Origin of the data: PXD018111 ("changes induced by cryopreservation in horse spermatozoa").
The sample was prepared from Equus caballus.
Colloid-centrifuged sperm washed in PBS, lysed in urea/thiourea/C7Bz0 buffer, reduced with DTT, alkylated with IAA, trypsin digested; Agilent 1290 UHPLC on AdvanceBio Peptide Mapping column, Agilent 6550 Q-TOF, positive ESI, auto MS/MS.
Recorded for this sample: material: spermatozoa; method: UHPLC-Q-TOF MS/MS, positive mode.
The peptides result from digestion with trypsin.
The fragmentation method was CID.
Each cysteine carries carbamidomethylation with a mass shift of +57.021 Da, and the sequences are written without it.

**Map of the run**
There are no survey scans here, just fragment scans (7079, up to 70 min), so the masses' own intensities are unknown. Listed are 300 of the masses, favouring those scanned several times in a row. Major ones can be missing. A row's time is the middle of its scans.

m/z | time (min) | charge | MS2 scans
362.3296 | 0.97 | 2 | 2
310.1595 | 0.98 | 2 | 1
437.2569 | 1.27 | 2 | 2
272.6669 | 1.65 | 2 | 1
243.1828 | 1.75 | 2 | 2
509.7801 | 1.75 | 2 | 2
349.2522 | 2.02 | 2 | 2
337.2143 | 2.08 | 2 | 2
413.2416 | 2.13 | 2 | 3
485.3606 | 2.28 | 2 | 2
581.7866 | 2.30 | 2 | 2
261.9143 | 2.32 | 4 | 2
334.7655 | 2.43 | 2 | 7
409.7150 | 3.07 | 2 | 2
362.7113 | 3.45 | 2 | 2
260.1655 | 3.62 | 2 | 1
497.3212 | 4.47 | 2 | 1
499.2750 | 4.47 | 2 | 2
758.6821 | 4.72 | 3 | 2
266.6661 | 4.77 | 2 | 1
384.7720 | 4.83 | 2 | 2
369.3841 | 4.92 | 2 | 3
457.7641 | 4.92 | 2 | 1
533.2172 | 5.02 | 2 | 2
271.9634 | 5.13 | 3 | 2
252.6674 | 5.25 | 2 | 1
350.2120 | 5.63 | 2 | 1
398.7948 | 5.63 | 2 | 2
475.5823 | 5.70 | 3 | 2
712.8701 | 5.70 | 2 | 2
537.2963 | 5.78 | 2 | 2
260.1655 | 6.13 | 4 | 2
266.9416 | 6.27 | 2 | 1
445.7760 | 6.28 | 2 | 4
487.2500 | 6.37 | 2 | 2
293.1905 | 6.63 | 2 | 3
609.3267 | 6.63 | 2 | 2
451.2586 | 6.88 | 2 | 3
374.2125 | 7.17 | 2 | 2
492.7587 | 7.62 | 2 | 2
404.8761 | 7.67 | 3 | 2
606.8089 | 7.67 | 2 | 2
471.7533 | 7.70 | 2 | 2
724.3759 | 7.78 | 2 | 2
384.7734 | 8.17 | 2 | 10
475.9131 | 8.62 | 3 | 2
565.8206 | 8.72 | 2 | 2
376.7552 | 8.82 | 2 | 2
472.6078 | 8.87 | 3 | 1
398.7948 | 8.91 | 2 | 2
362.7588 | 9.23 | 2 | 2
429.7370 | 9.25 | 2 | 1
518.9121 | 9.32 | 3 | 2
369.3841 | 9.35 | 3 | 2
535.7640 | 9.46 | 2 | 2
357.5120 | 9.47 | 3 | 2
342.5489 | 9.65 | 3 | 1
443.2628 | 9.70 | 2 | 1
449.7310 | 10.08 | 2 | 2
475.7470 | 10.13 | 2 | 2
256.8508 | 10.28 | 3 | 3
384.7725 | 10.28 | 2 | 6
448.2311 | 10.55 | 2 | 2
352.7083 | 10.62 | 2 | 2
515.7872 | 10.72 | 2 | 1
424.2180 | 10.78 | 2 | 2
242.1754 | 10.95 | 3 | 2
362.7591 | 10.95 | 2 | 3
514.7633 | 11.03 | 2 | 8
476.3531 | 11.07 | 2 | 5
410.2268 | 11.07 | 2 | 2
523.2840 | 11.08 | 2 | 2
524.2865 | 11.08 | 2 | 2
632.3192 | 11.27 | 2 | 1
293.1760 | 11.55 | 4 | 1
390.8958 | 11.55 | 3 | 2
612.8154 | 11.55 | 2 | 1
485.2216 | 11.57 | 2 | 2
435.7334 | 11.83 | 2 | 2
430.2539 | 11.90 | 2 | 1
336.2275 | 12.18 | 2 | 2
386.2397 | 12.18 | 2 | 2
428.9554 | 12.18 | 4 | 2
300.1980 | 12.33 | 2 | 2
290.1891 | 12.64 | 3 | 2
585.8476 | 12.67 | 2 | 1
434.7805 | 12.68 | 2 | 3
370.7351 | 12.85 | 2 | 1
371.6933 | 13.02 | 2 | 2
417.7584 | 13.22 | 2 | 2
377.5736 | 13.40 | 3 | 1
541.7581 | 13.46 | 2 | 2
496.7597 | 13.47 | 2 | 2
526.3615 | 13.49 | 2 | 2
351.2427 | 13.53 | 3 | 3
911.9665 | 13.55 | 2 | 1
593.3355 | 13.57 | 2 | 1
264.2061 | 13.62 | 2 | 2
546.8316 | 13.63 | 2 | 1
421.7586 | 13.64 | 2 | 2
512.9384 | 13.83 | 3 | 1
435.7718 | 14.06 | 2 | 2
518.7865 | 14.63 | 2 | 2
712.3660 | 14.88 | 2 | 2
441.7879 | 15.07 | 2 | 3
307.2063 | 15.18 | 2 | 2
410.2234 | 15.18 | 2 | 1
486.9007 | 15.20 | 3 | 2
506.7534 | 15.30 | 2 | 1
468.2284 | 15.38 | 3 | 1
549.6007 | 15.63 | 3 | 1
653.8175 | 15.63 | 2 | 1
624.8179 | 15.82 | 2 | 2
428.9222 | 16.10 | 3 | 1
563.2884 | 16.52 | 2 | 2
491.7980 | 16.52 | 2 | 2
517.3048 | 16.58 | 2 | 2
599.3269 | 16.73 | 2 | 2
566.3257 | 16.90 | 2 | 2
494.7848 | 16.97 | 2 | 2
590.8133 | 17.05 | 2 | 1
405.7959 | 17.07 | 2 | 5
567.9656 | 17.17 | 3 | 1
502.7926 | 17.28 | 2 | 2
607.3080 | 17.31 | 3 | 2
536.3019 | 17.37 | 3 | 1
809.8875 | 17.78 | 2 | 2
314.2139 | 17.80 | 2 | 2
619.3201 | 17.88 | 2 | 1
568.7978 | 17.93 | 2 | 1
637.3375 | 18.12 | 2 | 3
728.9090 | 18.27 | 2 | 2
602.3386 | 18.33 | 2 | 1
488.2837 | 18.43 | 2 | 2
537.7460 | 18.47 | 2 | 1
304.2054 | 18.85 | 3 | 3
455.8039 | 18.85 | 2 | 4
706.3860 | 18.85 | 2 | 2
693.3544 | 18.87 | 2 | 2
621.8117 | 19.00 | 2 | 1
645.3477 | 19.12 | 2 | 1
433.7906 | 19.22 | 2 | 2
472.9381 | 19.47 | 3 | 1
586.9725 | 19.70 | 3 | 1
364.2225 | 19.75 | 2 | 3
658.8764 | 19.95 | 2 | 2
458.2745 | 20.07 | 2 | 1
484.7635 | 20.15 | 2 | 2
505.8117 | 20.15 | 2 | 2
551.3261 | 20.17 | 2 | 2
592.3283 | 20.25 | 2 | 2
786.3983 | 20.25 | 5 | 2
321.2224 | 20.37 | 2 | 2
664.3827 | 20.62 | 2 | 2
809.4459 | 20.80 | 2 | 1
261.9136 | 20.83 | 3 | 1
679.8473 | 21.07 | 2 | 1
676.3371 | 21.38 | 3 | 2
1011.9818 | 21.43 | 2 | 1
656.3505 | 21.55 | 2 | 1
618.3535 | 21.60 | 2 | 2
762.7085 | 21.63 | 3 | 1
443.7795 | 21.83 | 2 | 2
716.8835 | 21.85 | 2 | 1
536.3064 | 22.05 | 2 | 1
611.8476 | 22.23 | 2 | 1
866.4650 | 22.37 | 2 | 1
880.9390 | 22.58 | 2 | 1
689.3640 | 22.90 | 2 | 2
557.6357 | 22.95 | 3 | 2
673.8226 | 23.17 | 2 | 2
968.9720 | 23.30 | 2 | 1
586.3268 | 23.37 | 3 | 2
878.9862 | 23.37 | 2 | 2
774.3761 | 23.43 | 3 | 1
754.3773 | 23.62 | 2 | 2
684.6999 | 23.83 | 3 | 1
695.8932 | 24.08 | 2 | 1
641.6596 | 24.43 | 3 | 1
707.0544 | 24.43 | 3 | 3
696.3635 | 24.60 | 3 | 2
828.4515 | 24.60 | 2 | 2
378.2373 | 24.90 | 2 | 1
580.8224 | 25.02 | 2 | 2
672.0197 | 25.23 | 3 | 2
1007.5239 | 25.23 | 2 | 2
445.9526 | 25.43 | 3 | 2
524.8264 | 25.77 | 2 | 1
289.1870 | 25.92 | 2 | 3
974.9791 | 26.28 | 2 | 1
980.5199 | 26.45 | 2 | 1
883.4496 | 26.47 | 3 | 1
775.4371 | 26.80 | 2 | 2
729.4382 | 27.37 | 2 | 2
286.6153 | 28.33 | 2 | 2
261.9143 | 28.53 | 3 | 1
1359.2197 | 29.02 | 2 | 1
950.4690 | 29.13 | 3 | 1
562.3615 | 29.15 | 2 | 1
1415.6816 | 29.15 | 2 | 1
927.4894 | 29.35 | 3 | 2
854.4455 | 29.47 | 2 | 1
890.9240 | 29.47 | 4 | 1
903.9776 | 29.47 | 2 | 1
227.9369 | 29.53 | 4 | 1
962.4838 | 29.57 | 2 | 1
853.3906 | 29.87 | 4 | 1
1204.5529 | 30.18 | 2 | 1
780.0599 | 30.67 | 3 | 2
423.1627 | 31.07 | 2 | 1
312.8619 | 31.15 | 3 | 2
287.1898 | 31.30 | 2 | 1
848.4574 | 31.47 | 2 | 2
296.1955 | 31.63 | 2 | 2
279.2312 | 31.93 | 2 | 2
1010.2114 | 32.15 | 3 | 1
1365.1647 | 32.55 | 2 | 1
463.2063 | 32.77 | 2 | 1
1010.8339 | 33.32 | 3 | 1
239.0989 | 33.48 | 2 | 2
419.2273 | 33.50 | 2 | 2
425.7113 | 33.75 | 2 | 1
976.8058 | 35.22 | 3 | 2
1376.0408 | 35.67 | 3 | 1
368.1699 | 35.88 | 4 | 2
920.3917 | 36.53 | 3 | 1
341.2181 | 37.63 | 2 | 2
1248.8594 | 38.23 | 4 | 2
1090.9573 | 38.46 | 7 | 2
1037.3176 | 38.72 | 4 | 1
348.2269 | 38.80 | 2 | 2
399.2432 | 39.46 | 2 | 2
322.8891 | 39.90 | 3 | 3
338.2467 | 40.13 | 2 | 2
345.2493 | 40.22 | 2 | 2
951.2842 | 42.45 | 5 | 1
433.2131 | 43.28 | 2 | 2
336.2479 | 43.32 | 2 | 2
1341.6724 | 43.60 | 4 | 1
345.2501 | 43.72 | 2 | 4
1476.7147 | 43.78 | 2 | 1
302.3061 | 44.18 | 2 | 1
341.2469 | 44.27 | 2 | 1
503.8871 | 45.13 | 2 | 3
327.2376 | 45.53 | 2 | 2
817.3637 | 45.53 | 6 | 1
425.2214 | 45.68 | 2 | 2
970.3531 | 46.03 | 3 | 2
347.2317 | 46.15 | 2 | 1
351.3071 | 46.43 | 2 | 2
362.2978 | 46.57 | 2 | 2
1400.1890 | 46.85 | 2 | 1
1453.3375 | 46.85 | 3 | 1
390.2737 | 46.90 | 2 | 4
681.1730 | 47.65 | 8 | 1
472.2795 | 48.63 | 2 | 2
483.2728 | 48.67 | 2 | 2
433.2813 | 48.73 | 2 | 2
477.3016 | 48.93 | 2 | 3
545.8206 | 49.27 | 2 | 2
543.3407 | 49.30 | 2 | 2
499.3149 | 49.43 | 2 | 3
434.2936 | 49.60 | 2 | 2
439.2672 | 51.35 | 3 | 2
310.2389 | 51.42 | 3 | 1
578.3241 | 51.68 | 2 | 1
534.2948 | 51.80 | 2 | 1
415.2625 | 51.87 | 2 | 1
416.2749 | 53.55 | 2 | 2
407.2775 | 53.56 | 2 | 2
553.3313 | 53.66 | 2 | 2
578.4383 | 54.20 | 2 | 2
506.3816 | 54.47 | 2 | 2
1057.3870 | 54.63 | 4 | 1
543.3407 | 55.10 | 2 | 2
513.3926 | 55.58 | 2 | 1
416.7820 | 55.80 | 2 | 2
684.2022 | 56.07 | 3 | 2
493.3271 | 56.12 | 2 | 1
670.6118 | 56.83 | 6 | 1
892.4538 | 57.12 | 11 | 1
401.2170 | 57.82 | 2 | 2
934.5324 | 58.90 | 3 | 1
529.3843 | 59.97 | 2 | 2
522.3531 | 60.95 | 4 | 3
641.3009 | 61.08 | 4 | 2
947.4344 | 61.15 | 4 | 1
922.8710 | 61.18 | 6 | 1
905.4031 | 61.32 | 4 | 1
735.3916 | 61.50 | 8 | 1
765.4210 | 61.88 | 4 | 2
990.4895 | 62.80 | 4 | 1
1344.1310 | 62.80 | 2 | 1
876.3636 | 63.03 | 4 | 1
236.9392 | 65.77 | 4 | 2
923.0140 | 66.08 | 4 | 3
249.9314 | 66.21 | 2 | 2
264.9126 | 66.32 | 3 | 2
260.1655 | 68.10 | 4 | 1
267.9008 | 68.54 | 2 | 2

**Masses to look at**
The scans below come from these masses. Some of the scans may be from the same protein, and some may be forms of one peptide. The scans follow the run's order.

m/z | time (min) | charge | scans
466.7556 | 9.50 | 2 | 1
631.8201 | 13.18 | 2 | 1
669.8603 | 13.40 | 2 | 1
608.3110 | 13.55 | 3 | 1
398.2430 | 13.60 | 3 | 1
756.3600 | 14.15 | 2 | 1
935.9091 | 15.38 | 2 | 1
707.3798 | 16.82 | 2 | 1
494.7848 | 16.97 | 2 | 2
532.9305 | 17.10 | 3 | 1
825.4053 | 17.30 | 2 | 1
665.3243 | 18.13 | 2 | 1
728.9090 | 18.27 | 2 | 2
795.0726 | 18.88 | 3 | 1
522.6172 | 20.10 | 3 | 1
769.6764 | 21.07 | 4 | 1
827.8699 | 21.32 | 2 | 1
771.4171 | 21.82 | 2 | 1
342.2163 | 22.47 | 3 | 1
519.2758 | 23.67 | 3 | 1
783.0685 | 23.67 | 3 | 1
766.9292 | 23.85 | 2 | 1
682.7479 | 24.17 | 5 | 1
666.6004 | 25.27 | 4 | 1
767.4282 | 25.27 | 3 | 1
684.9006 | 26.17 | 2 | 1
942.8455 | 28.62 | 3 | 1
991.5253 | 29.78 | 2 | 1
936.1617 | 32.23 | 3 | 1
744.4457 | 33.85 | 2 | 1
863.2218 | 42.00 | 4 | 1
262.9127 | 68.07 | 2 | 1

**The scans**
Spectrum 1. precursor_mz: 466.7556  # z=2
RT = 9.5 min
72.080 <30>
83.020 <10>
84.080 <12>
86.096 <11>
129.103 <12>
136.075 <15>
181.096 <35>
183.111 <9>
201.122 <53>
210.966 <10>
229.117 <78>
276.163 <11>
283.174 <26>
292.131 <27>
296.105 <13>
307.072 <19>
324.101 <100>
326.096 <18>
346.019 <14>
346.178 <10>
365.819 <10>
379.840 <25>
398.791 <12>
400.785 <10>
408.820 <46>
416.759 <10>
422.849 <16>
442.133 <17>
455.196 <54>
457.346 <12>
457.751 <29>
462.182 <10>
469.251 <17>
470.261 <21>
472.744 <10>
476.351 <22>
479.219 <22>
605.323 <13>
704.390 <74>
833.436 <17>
Sequence: unknown

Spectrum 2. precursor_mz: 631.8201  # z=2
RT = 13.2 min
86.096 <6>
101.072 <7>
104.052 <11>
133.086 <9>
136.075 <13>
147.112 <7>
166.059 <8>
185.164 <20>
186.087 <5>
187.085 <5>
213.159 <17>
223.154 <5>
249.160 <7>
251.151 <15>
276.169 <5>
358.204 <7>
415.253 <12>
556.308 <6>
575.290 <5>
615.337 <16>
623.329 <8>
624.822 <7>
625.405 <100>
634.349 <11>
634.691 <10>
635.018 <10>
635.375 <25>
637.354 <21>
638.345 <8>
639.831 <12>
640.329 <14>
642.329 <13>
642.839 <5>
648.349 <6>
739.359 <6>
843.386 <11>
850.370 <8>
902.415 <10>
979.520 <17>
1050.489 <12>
Sequence: VITVDGNICSGK
P(correct): 45%
Next best: another sequence or form (55%)
Peak identities: L/I immonium (86.10) | y1 (147.11) | a2 (185.16) | b2 (213.16) | y8 (850.37) | y10 (1050.49)

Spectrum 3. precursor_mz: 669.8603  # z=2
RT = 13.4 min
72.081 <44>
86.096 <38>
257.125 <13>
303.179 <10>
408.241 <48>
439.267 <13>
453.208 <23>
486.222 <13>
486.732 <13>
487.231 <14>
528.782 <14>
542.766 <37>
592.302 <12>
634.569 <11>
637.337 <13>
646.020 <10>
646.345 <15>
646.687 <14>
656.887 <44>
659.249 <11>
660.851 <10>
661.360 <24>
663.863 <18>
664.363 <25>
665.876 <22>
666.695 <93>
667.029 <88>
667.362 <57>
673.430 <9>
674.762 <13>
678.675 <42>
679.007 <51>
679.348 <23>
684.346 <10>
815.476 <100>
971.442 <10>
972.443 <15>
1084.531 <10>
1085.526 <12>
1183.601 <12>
Sequence: QQNVQDPLIQR
P(correct): 45%
Next best: GREPAPRPSSAGR isolated at M+1 (10%); another sequence or form (45%)
Peak identities for the leading candidate: V immonium (72.08) | L/I immonium (86.10) | b2 (257.13) | y2 (303.18) | b4-NH3 (453.21) | precursor-H2O 2+ (660.85)

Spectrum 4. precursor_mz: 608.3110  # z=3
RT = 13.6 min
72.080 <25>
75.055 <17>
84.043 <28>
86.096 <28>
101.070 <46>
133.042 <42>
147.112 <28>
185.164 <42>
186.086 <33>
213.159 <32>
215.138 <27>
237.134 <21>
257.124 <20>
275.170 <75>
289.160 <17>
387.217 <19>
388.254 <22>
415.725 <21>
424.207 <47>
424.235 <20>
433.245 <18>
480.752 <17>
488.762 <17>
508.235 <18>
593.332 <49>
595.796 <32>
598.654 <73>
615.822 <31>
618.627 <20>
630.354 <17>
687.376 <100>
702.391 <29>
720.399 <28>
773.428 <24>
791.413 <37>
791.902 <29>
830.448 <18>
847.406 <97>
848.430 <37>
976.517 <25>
Sequence: EIVHIQAGQCGNQIGAK
P(correct): 45%
Next best: EIVHLQAGQCGNQIGAK (45%)
Peak identities for the leading candidate: V immonium (72.08) | E-H2O immonium (84.04) | L/I immonium (86.10) | Q immonium (101.07) | C(cam) immonium (133.04) | y1 (147.11) | internal IV-CO (185.16) | internal GQ (186.09) | internal IV (213.16) | a2 (215.14) | internal VH (237.13) | internal QAG (257.12) | y3 (275.17) | b7-H2O 2+ (387.22) | y4 (388.25) | b8-H2O 2+ (415.73) | y8 2+ (424.21) | b9 2+ (488.76) | y10-NH3 2+ (508.24) | y6 (630.35) | y7 (687.38) | b6-H2O (702.39) | b6 (720.40) | b7-H2O (773.43) | b8-H2O (830.45) | y8 (847.41) | b9 (976.52)

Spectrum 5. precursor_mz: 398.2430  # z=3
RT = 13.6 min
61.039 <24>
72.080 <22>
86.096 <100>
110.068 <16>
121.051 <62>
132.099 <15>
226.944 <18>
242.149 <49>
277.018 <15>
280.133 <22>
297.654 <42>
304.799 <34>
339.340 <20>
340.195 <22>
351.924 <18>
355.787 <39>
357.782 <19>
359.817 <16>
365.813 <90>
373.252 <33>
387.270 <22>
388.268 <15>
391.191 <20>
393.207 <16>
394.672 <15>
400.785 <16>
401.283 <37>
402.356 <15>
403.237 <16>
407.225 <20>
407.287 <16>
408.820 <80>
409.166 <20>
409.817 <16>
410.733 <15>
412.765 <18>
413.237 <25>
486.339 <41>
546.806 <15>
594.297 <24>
Sequence: HKNVDILVVR
P(correct): 90%
Peak identities: V immonium (72.08) | L/I immonium (86.10) | b5 2+ (297.65) | y3 (373.25) | b7 2+ (410.73) | y4 (486.34) | b5 (594.30)

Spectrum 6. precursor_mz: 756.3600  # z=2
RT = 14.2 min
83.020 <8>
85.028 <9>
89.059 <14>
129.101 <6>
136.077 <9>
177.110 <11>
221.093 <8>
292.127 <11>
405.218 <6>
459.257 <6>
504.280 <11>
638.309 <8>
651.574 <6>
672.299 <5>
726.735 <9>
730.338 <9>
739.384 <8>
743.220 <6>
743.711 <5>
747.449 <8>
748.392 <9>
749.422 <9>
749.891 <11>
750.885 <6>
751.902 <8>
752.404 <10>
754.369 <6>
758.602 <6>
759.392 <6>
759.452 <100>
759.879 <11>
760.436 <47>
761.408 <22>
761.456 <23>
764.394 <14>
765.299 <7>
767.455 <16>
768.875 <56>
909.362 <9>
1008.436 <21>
Sequence: YGALVVCETSEQR
P(correct): 90%
Peak identities: Y immonium (136.08) | b2 (221.09) | b3 (292.13) | b4 (405.22) | b5 (504.28) | y7 (909.36) | y8 (1008.44)

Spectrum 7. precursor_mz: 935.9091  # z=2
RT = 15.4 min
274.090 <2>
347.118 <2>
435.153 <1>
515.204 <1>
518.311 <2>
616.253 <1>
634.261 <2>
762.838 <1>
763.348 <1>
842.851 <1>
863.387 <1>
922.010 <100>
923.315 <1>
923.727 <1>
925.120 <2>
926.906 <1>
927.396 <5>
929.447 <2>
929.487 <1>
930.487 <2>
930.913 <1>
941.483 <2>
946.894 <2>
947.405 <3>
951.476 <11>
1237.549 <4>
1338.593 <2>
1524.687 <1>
Sequence: WCSVTPNYDDDKGWK
P(correct): 90%
Peak identities: b2 (347.12) | b4-H2O (515.20) | y4 (518.31) | b5-H2O (616.25) | b5 (634.26) | y13 2+ (762.84) | y14 2+ (842.85) | y7 (863.39) | precursor-H2O 2+ (926.91) | precursor-NH3 2+ (927.40) | y10 (1237.55) | y11 (1338.59) | y13 (1524.69)

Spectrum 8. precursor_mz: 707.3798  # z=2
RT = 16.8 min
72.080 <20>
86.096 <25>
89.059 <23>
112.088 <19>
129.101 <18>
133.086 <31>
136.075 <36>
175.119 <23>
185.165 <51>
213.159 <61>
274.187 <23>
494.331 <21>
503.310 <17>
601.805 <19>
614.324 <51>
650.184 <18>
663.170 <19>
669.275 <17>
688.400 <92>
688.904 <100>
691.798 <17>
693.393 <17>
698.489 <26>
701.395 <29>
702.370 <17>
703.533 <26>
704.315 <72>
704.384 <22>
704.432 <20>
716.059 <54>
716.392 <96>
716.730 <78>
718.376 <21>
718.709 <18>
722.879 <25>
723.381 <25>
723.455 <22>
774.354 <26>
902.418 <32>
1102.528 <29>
Sequence: VIVSLQCPQDVR
P(correct): 99%
Peak identities: V immonium (72.08) | L/I immonium (86.10) | R-NH3 immonium (112.09) | y1 (175.12) | a2 (185.17) | b2 (213.16) | y2 (274.19) | b5-H2O (494.33) | y5 (614.32) | y6 (774.35) | y7 (902.42) | y9 (1102.53)

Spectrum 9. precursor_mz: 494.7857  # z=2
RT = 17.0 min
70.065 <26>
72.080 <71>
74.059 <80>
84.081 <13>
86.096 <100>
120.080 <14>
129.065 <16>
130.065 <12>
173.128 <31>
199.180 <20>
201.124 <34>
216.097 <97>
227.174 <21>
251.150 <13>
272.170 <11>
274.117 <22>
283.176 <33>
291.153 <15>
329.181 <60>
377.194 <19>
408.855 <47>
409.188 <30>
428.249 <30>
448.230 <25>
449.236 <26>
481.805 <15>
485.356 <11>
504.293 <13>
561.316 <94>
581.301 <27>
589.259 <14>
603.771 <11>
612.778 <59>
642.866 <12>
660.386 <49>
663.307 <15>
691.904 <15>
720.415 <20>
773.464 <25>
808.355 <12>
Sequence: TNLVIAMAR
P(correct): 99%
Peak identities: V immonium (72.08) | a1 (74.06) | L/I immonium (86.10) | b2 (216.10) | b3 (329.18) | y3 (377.19) | b4 (428.25) | y4 (448.23) | y5 (561.32) | y6 (660.39) | y7 (773.46)

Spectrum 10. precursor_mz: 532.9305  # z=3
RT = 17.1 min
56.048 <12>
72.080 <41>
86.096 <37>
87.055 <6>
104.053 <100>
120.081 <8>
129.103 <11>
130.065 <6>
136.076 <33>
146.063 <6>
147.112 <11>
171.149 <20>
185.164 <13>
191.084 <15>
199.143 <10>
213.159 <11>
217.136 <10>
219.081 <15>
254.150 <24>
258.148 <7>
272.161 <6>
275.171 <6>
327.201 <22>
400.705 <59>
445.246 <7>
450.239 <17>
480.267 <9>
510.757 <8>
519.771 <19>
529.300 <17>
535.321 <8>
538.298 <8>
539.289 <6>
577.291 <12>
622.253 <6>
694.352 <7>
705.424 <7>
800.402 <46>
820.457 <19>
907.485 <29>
Sequence: KGFFVDYYNTTNK
P(correct): 90%
Peak identities: V immonium (72.08) | N immonium (87.06) | F immonium (120.08) | y1-H2O (129.10) | Y immonium (136.08) | y1 (147.11) | y4-H2O (445.25) | b4 (480.27) | y5 (577.29) | b6 (694.35)

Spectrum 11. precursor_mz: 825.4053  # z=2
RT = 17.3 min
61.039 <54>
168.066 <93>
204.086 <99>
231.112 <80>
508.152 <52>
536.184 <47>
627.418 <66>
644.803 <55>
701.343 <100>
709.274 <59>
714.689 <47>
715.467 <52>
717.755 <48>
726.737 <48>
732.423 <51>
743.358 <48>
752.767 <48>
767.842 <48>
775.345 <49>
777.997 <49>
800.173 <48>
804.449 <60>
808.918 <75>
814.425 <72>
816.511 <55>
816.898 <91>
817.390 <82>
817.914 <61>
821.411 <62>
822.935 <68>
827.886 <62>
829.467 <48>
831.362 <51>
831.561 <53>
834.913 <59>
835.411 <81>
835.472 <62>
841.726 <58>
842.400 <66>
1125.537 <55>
Sequence: FTIYTTTEMQMKR
P(correct): 90%
Peak identities: b2-H2O (231.11) | y10 2+ (644.80) | y11 2+ (701.34) | y12-NH3 2+ (743.36) | precursor-NH3 2+ (816.90) | y9 (1125.54)

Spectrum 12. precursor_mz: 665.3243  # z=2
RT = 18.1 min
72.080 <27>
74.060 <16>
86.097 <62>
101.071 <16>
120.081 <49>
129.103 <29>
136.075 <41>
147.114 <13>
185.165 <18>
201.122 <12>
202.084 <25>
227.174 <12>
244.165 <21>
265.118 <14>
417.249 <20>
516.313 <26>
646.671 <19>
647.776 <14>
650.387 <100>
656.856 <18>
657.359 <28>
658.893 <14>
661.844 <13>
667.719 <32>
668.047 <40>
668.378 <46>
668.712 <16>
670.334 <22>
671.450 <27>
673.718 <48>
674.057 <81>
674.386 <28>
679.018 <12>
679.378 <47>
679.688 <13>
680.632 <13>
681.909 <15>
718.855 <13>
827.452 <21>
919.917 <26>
Sequence: TAQWEWFHPK
P(correct): 60%
Next best: another sequence or form (40%)
Peak identities: a1 (74.06) | Q immonium (101.07) | F immonium (120.08) | y1-H2O (129.10) | y1 (147.11) | y2 (244.17)

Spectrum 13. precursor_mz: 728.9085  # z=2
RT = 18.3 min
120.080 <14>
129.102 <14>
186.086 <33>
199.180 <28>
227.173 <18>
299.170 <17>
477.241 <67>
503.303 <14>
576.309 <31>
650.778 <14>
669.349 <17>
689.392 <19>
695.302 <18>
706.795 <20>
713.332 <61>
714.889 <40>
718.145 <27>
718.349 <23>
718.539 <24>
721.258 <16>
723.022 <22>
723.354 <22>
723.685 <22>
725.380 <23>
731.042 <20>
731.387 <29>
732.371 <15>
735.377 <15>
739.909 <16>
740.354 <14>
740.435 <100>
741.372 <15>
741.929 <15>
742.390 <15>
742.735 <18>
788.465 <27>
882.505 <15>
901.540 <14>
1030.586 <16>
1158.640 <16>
Sequence: GQIQEIVLVGGSTR
P(correct): 99%
Peak identities: b2 (186.09) | b3 (299.17) | y5 (477.24) | y6 (576.31) | b6 (669.35) | y7 (689.39) | y8 (788.47) | y9 (901.54) | y10 (1030.59) | y11 (1158.64)

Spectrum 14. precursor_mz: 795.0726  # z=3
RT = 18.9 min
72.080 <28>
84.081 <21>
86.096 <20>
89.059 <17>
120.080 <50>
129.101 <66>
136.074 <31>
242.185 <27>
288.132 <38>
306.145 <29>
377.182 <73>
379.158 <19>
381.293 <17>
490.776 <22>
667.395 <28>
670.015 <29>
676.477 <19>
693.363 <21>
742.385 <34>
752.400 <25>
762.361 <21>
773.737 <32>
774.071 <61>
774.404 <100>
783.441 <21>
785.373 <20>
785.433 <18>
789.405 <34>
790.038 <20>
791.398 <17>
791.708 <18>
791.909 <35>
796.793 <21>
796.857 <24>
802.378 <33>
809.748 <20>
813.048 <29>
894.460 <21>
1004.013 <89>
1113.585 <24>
Sequence: ASFAPMEDKLNQAHVEVQQLK
P(correct): 60%
Next best: another sequence or form (40%)
Peak identities: V immonium (72.08) | K-NH3 immonium (84.08) | L/I immonium (86.10) | F immonium (120.08) | y1-H2O (129.10) | y2-H2O (242.19) | b3-H2O (288.13) | b3 (306.15) | b4 (377.18) | y8 2+ (490.78) | y18 3+ (693.36) | y19 3+ (742.39) | b14-NH3 2+ (762.36) | precursor-NH3 3+ (789.41) | y17 2+ (1004.01)

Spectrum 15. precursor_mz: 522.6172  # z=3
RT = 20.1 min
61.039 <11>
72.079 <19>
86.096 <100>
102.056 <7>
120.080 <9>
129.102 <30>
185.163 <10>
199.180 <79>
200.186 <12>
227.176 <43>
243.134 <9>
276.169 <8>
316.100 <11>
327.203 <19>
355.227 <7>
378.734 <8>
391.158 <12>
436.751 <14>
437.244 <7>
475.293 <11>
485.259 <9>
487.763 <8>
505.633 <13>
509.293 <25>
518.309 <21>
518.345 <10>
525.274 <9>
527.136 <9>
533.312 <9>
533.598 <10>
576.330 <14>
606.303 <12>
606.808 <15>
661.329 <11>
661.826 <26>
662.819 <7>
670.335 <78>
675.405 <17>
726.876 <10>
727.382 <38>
Sequence: unidentified

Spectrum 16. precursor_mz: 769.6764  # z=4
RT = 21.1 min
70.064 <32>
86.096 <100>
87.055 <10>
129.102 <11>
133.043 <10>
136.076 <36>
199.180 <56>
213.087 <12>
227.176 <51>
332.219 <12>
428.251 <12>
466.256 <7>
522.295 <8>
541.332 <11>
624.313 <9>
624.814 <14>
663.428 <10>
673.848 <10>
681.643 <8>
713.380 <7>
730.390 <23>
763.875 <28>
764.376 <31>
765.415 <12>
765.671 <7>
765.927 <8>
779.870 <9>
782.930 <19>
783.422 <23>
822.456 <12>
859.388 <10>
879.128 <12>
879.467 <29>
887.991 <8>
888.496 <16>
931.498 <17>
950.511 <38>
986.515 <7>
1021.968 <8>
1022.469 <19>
Sequence: LITLQNPETKYPLPLIEKEQISHNTR
P(correct): 60%
Next best: another sequence or form (40%)
Peak identities: P immonium (70.06) | L/I immonium (86.10) | N immonium (87.06) | Y immonium (136.08) | a2 (199.18) | b2 (227.18) | y13 3+ (522.30) | precursor-NH3 4+ (765.42) | precursor-NH3 4+ iso1 (765.67) | precursor-NH3 4+ iso2 (765.93) | y13 2+ (782.93) | y22 3+ (879.13) | y15-NH3 2+ (879.47) | y15 2+ (887.99) | y15 2+ iso1 (888.50) | y24 3+ (950.51)

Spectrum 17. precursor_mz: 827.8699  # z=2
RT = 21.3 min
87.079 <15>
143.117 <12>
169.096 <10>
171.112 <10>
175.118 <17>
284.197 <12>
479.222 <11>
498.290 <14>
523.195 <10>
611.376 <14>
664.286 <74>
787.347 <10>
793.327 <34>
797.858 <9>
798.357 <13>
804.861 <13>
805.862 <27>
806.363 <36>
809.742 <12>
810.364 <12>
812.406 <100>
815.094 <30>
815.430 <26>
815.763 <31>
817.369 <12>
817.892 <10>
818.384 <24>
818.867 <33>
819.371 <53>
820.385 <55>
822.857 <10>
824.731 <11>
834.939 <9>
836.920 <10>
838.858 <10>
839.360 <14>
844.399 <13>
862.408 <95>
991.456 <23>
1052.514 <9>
Sequence: AVLVDLEPGTMDSVR with an iron(III) ion in place of three protons (+52.911 Da) (unlocalised)
P(correct): 40%
Next best: another sequence or form (60%)
Peak identities: a2 (143.12) | b2 (171.11) | y1 (175.12) | b3 (284.20) | b5 (498.29) | b6 (611.38) | b7 (793.33) | precursor-H2O 2+ (818.87) | precursor-H2O 2+ iso1 (819.37) | y8-H2O (844.40) | y8 (862.41)

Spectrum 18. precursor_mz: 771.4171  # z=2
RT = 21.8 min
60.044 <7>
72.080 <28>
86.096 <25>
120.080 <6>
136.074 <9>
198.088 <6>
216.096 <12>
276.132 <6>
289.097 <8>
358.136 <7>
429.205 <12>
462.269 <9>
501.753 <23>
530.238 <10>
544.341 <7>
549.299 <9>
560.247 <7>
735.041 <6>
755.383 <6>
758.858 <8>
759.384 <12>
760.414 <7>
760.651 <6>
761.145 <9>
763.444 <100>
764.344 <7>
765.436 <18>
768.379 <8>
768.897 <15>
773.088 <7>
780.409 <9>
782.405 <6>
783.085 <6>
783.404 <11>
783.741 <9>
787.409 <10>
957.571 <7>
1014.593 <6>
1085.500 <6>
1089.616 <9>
Sequence: NDGAAVLAAVSNIAQK
P(correct): 60%
Next best: another sequence or form (40%)
Peak identities: S immonium (60.04) | V immonium (72.08) | L/I immonium (86.10) | b4 (358.14) | b9 (783.40) | y10 (1014.59)

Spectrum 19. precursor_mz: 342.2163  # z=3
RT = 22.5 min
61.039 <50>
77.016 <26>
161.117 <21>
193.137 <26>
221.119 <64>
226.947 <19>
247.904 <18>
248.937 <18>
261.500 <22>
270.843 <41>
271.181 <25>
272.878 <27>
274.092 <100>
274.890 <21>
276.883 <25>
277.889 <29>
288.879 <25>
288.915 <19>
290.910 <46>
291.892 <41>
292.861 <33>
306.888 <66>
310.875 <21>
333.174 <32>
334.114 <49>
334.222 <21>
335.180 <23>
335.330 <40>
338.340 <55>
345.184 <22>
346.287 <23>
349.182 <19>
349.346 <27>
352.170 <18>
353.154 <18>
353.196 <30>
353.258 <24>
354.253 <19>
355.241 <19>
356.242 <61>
Sequence: no confident match

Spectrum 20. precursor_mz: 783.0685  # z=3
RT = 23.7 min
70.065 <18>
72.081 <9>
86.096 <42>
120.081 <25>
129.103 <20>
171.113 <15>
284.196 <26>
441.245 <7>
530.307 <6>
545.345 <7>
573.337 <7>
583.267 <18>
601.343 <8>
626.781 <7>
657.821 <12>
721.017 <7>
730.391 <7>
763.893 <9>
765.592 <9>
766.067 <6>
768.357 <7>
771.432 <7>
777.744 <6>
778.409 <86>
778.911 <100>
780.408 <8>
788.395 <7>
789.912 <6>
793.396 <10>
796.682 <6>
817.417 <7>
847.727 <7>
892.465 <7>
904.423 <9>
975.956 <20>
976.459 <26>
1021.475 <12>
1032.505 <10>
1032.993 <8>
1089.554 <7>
Sequence: VALIGSPVDLTYSYDHLGDSPK
P(correct): 60%
Next best: another sequence or form (40%)
Peak identities: P immonium (70.07) | V immonium (72.08) | L/I immonium (86.10) | y1-H2O (129.10) | b2 (171.11) | b3 (284.20) | y18 2+ (975.96) | y18 2+ iso1 (976.46) | y19 2+ (1032.51)

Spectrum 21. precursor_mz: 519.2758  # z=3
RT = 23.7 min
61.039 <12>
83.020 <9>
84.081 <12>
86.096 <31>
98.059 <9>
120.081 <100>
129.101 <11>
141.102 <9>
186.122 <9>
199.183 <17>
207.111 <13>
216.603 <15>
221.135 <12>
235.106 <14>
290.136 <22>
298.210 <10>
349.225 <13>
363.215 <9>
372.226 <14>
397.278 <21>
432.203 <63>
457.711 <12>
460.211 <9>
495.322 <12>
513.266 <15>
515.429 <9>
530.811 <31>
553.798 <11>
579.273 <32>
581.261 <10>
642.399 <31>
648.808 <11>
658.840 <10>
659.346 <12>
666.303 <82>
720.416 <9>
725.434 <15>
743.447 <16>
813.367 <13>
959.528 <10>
Sequence: KLPVGFTFSFPCR
P(correct): 99%
Peak identities: K-NH3 immonium (84.08) | L/I immonium (86.10) | F immonium (120.08) | internal FS-CO (207.11) | y3 2+ (216.60) | internal FS (235.11) | y4 2+ (290.14) | b7-H2O 2+ (363.22) | b7 2+ (372.23) | y3 (432.20) | y7 2+ (457.71) | b5 (495.32) | precursor-H2O 3+ (513.27) | b10-H2O 2+ (553.80) | y4 (579.27) | b6 (642.40) | y11-H2O 2+ (648.81) | y5 (666.30) | b7-H2O (725.43) | b7 (743.45) | y6 (813.37) | b9-H2O (959.53)

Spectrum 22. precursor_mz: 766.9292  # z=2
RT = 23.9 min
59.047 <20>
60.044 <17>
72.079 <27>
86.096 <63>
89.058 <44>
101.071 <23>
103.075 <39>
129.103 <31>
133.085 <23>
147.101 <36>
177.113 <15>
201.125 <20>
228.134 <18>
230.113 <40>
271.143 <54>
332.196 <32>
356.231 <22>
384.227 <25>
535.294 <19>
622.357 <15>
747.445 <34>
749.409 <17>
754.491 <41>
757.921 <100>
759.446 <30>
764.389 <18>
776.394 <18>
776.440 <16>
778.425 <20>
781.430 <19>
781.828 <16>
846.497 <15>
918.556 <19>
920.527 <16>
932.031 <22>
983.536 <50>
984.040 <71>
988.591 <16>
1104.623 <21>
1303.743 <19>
Sequence: QTSLDAGILVTWTK
P(correct): 90%
Peak identities: S immonium (60.04) | V immonium (72.08) | L/I immonium (86.10) | a1 (101.07) | y1-H2O (129.10) | b2 (230.11) | y4 (535.29) | y6 (747.45) | precursor-H2O 2+ (757.92) | y9 (988.59) | y12 (1303.74)

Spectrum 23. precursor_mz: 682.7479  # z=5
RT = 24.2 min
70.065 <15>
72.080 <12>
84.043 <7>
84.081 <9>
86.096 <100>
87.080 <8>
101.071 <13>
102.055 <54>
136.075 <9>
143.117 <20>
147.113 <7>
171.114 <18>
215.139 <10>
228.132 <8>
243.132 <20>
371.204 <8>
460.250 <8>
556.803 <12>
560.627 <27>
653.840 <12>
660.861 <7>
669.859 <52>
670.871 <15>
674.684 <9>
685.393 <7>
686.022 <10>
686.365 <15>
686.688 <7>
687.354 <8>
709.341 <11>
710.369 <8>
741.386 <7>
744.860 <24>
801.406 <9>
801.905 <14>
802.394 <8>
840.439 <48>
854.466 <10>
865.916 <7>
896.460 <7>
Sequence: KHSLPDLQYDYGALEPYINAQIMQLHHSK
P(correct): 90%
Peak identities: P immonium (70.07) | E-H2O immonium (84.04) | K-NH3 immonium (84.08) | L/I immonium (86.10) | Q immonium (101.07) | E immonium (102.06) | Y immonium (136.08) | y1 (147.11) | internal LE-CO (215.14) | internal IN (228.13) | internal LE (243.13) | y3 (371.20) | b8 2+ (460.25) | y14 3+ (560.63) | y11 2+ (653.84) | b12 2+ (709.34) | b13 2+ (744.86) | b14 2+ (801.41) | b14 2+ iso1 (801.91) | y14 2+ (840.44) | b15 2+ (865.92)

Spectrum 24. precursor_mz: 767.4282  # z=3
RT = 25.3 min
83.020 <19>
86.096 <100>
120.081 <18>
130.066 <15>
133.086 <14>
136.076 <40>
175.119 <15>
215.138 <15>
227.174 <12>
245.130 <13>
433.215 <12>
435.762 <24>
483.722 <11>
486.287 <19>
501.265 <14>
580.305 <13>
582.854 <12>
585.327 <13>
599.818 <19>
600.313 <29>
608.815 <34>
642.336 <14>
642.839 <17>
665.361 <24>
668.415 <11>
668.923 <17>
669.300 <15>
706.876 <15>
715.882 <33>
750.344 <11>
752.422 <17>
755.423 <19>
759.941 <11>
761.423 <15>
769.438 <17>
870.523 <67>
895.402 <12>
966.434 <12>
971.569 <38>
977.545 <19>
Sequence: LAHHLGMIAGGTGITPMLQLIR
P(correct): 90%
Peak identities: L/I immonium (86.10) | y1 (175.12) | internal IT (215.14) | internal LI (227.17) | internal MI (245.13) | y7 2+ (435.76) | y8 2+ (486.29) | b10 2+ (501.27) | b12 2+ (580.31) | b13-H2O 2+ (599.82) | b13 2+ (608.82) | b14 2+ (665.36) | b15-H2O 2+ (706.88) | b15 2+ (715.88) | precursor-H2O 3+ (761.42) | y7 (870.52) | y8 (971.57)

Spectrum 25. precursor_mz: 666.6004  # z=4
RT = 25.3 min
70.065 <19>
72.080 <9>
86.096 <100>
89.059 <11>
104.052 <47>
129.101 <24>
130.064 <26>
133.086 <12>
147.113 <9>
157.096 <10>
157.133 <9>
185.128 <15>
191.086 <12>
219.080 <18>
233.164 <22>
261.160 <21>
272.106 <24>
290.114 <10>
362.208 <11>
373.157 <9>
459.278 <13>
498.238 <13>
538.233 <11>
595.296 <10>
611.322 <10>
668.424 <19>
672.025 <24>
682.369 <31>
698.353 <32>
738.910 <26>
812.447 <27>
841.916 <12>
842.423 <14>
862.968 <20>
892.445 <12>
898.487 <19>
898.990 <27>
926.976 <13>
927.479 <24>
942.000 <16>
Sequence: LALFHVEQGKTLEEAADISLGYMK
P(correct): 90%
Peak identities: V immonium (72.08) | L/I immonium (86.10) | M immonium (104.05) | y1-H2O (129.10) | y1 (147.11) | a2 (157.13) | b2 (185.13) | y4 (498.24) | y5 (611.32) | y6 (698.35) | b17 2+ (926.98) | b17 2+ iso1 (927.48)

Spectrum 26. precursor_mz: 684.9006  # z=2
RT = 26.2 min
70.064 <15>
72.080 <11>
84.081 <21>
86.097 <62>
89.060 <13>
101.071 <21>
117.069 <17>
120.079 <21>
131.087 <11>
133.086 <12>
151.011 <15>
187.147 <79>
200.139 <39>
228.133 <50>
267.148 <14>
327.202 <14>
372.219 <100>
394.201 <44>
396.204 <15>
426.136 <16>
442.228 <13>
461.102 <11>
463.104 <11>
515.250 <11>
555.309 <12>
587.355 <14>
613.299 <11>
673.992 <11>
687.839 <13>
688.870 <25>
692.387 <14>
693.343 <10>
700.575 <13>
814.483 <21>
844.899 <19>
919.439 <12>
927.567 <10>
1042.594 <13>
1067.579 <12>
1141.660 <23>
Sequence: NIVDLGGLPIMVK
P(correct): 90%
Peak identities: P immonium (70.06) | V immonium (72.08) | K-NH3 immonium (84.08) | L/I immonium (86.10) | a2 (200.14) | b2 (228.13) | b3 (327.20) | b4 (442.23) | b5 (555.31) | y5 (587.36) | y8 (814.48) | y9 (927.57) | y10 (1042.59) | y11 (1141.66)

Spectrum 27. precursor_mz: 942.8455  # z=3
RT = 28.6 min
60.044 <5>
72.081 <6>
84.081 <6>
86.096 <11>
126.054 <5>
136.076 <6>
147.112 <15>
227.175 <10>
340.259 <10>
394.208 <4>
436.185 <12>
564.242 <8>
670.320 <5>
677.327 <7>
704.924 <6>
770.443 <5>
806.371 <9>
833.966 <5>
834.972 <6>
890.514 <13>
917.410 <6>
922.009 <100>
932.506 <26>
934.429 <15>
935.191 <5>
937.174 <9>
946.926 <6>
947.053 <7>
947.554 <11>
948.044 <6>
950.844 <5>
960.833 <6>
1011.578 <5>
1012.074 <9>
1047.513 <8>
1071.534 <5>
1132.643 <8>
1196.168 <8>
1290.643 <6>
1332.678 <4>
Sequence: LLLLLQDKDKEVEELLQEIQCEK
P(correct): 99%
Peak identities: V immonium (72.08) | K-NH3 immonium (84.08) | L/I immonium (86.10) | y1 (147.11) | b2 (227.18) | b3 (340.26) | y3 (436.19) | y4 (564.24) | y5 (677.33) | b12 2+ (704.92) | y6 (806.37) | b14 2+ (833.97) | b15 2+ (890.51) | y7-NH3 (917.41) | y7 (934.43) | precursor-NH3 3+ (937.17) | b16 2+ (947.05) | b16 2+ iso1 (947.55) | y8 (1047.51) | b20 2+ (1196.17)

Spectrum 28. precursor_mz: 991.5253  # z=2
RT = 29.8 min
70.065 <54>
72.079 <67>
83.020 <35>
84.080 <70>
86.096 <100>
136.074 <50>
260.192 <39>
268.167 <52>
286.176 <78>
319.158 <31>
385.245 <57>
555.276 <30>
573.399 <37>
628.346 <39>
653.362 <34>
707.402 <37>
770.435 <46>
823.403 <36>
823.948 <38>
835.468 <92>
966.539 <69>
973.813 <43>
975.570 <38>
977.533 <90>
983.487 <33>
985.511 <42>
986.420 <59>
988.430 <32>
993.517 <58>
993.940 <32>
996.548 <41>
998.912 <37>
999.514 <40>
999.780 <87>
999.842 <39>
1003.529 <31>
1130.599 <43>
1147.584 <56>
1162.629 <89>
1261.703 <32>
Sequence: FKLDLAFPNLPYLMDGK
P(correct): 60%
Next best: another sequence or form (40%)
Peak identities: P immonium (70.07) | K-NH3 immonium (84.08) | L/I immonium (86.10) | Y immonium (136.07) | y3 (319.16) | y7 (823.40) | b14-NH3 2+ (823.95) | b7 (835.47) | y10 (1147.58)

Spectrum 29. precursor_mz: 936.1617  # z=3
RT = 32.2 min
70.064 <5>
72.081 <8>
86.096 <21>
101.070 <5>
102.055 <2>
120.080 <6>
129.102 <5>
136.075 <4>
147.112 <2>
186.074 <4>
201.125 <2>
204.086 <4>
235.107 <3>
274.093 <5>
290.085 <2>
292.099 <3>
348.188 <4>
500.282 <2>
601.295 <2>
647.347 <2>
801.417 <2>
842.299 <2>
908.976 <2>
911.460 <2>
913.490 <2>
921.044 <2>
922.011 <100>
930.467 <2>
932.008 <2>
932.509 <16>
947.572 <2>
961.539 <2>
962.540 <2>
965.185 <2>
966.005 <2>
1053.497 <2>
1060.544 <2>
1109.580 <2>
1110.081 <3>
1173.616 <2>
Sequence: AYLLQTSVNCNLSLYEHLVNLLTK
P(correct): 90%
Peak identities: V immonium (72.08) | L/I immonium (86.10) | Q immonium (101.07) | E immonium (102.06) | y1-H2O (129.10) | Y immonium (136.08) | y1 (147.11) | b2 (235.11) | b3 (348.19) | y15 2+ (908.98) | y16 2+ (966.01) | b18 2+ (1060.54) | y19 2+ (1109.58) | b19 2+ (1110.08) | y20 2+ (1173.62)

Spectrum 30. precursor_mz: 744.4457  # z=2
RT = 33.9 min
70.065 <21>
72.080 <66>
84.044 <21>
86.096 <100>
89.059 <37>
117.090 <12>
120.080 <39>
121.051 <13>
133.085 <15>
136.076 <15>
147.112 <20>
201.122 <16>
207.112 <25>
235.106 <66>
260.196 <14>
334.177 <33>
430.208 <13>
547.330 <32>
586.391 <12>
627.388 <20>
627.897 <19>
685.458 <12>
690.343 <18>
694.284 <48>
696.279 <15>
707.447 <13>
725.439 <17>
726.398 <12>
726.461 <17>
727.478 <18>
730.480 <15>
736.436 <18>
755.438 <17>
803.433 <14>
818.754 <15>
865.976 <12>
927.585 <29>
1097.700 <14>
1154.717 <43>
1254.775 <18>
Sequence: SFVGGLELVVNLLK
P(correct): 99%
Peak identities: V immonium (72.08) | E-H2O immonium (84.04) | L/I immonium (86.10) | F immonium (120.08) | y1 (147.11) | a2 (207.11) | b2 (235.11) | y2 (260.20) | b3 (334.18) | b5-H2O (430.21) | y5 (586.39) | y12 2+ (627.39) | y6 (685.46) | b7 (690.34) | b8 (803.43) | y8 (927.59) | y10 (1097.70) | y11 (1154.72)

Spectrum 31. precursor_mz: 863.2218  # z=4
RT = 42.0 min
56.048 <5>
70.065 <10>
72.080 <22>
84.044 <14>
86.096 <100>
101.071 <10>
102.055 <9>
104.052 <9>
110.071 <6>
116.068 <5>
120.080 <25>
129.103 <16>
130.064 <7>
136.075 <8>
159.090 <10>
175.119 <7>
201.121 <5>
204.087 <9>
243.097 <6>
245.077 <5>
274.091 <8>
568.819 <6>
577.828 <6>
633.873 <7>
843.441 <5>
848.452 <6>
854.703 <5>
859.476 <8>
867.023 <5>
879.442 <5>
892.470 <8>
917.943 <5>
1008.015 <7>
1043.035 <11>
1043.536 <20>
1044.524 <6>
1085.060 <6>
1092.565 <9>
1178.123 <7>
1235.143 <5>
Sequence: QLSVKEALLNGLVATEVWMWFYVGEIIGKR
P(correct): 60%
Next best: another sequence or form (40%)
Peak identities: V immonium (72.08) | E-H2O immonium (84.04) | L/I immonium (86.10) | a1 (101.07) | E immonium (102.06) | M immonium (104.05) | F immonium (120.08) | Y immonium (136.08) | W immonium (159.09) | y1 (175.12) | b11-NH3 2+ (568.82) | b12 2+ (633.87) | y14 2+ (892.47) | y17 2+ (1043.04) | y17 2+ iso1 (1043.54) | y18 2+ (1092.57)

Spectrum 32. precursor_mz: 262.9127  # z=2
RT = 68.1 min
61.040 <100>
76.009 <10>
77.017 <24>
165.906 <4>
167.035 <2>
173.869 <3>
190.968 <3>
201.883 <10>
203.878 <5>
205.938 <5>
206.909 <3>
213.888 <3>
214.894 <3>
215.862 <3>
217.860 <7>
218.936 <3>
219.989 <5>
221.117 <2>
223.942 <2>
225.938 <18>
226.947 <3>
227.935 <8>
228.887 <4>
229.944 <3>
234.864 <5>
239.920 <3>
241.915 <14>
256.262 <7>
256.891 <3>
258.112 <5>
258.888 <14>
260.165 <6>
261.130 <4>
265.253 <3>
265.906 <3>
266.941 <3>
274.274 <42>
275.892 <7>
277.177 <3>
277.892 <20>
Sequence: unknown

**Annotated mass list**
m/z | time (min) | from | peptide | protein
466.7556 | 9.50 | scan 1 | unknown | -
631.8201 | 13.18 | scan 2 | VITVDGNICSGK (only a guess) | NDUFA10, if the peptide is right
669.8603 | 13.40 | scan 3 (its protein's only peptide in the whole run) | QQNVQDPLIQR (only a guess) | CCDC200, if the peptide is right (rests on one peptide)
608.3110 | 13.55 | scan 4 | EIVHIQAGQCGNQIGAK (I or L uncertain) | TUBB4A
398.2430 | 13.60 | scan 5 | HKNVDILVVR | Isopropylmalate dehydrogenase-like domain-containing protein (A0A9L0TBQ5)
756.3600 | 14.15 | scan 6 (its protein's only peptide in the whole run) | YGALVVCETSEQR | TSFM (rests on one peptide)
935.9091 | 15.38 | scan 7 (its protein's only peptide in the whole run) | WCSVTPNYDDDKGWK | Fibronectin type-II domain-containing protein (A0A3Q2IDD1) (rests on one peptide)
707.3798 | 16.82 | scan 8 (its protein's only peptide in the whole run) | VIVSLQCPQDVR | ARMC12 (rests on one peptide)
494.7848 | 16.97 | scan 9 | TNLVIAMAR | AKAP3
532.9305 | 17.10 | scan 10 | KGFFVDYYNTTNK | AKAP3
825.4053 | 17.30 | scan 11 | FTIYTTTEMQMKR | SPACA1
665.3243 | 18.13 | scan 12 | TAQWEWFHPK (uncertain) | RSPH6A, if the peptide is right
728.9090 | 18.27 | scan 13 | GQIQEIVLVGGSTR | HSPA2
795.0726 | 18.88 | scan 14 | ASFAPMEDKLNQAHVEVQQLK (uncertain) | ODF2, if the peptide is right
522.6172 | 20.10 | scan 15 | unknown | -
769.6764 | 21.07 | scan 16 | LITLQNPETKYPLPLIEKEQISHNTR (uncertain) | CYB5R2, if the peptide is right
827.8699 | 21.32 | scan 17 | AVLVDLEPGTMDSVR with an iron(III) ion in place of three protons (+52.911 Da); the site is not settled (only a guess) | TUBB4A, if the peptide is right
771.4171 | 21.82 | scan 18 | NDGAAVLAAVSNIAQK (uncertain) | NDUFS1, if the peptide is right
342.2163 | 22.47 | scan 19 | unknown | -
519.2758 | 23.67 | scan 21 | KLPVGFTFSFPCR | HK1
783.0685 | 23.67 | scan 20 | VALIGSPVDLTYSYDHLGDSPK (uncertain) | NDUFS1, if the peptide is right
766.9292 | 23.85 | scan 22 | QTSLDAGILVTWTK | HK1
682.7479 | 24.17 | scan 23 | KHSLPDLQYDYGALEPYINAQIMQLHHSK | SOD2
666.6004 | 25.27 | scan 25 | LALFHVEQGKTLEEAADISLGYMK | ASRGL1
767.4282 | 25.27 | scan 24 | LAHHLGMIAGGTGITPMLQLIR | CYB5R2
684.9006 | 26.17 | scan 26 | NIVDLGGLPIMVK | ODAD2
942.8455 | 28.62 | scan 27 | LLLLLQDKDKEVEELLQEIQCEK | ODF2
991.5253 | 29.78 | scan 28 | FKLDLAFPNLPYLMDGK (uncertain) | Glutathione S-transferase (A0A9L0SB09), if the peptide is right
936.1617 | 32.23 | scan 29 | AYLLQTSVNCNLSLYEHLVNLLTK | RSPH6A
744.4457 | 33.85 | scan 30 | SFVGGLELVVNLLK | ODAD2
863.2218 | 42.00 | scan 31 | QLSVKEALLNGLVATEVWMWFYVGEIIGKR (uncertain) | ATP synthase subunit (F7BYD1), if the peptide is right
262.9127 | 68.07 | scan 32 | unknown | -

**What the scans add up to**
- Scans 9 and 10: 2 peptides of A-kinase anchoring protein 3 (AKAP3, A0A3Q2HIA1). These scans cover residues 87-99 and 140-148 of its 861 residues.
- Scans 21 and 22: 2 peptides of hexokinase (HK1, A0A5F5PLX4). These scans cover residues 168-180 and 629-642 of its 936 residues.
- Scans 26 and 30: 2 peptides of Outer dynein arm-docking complex subunit 2 (ODAD2, F6UYH7). These scans cover residues 531-543 and 879-892 of its 1045 residues.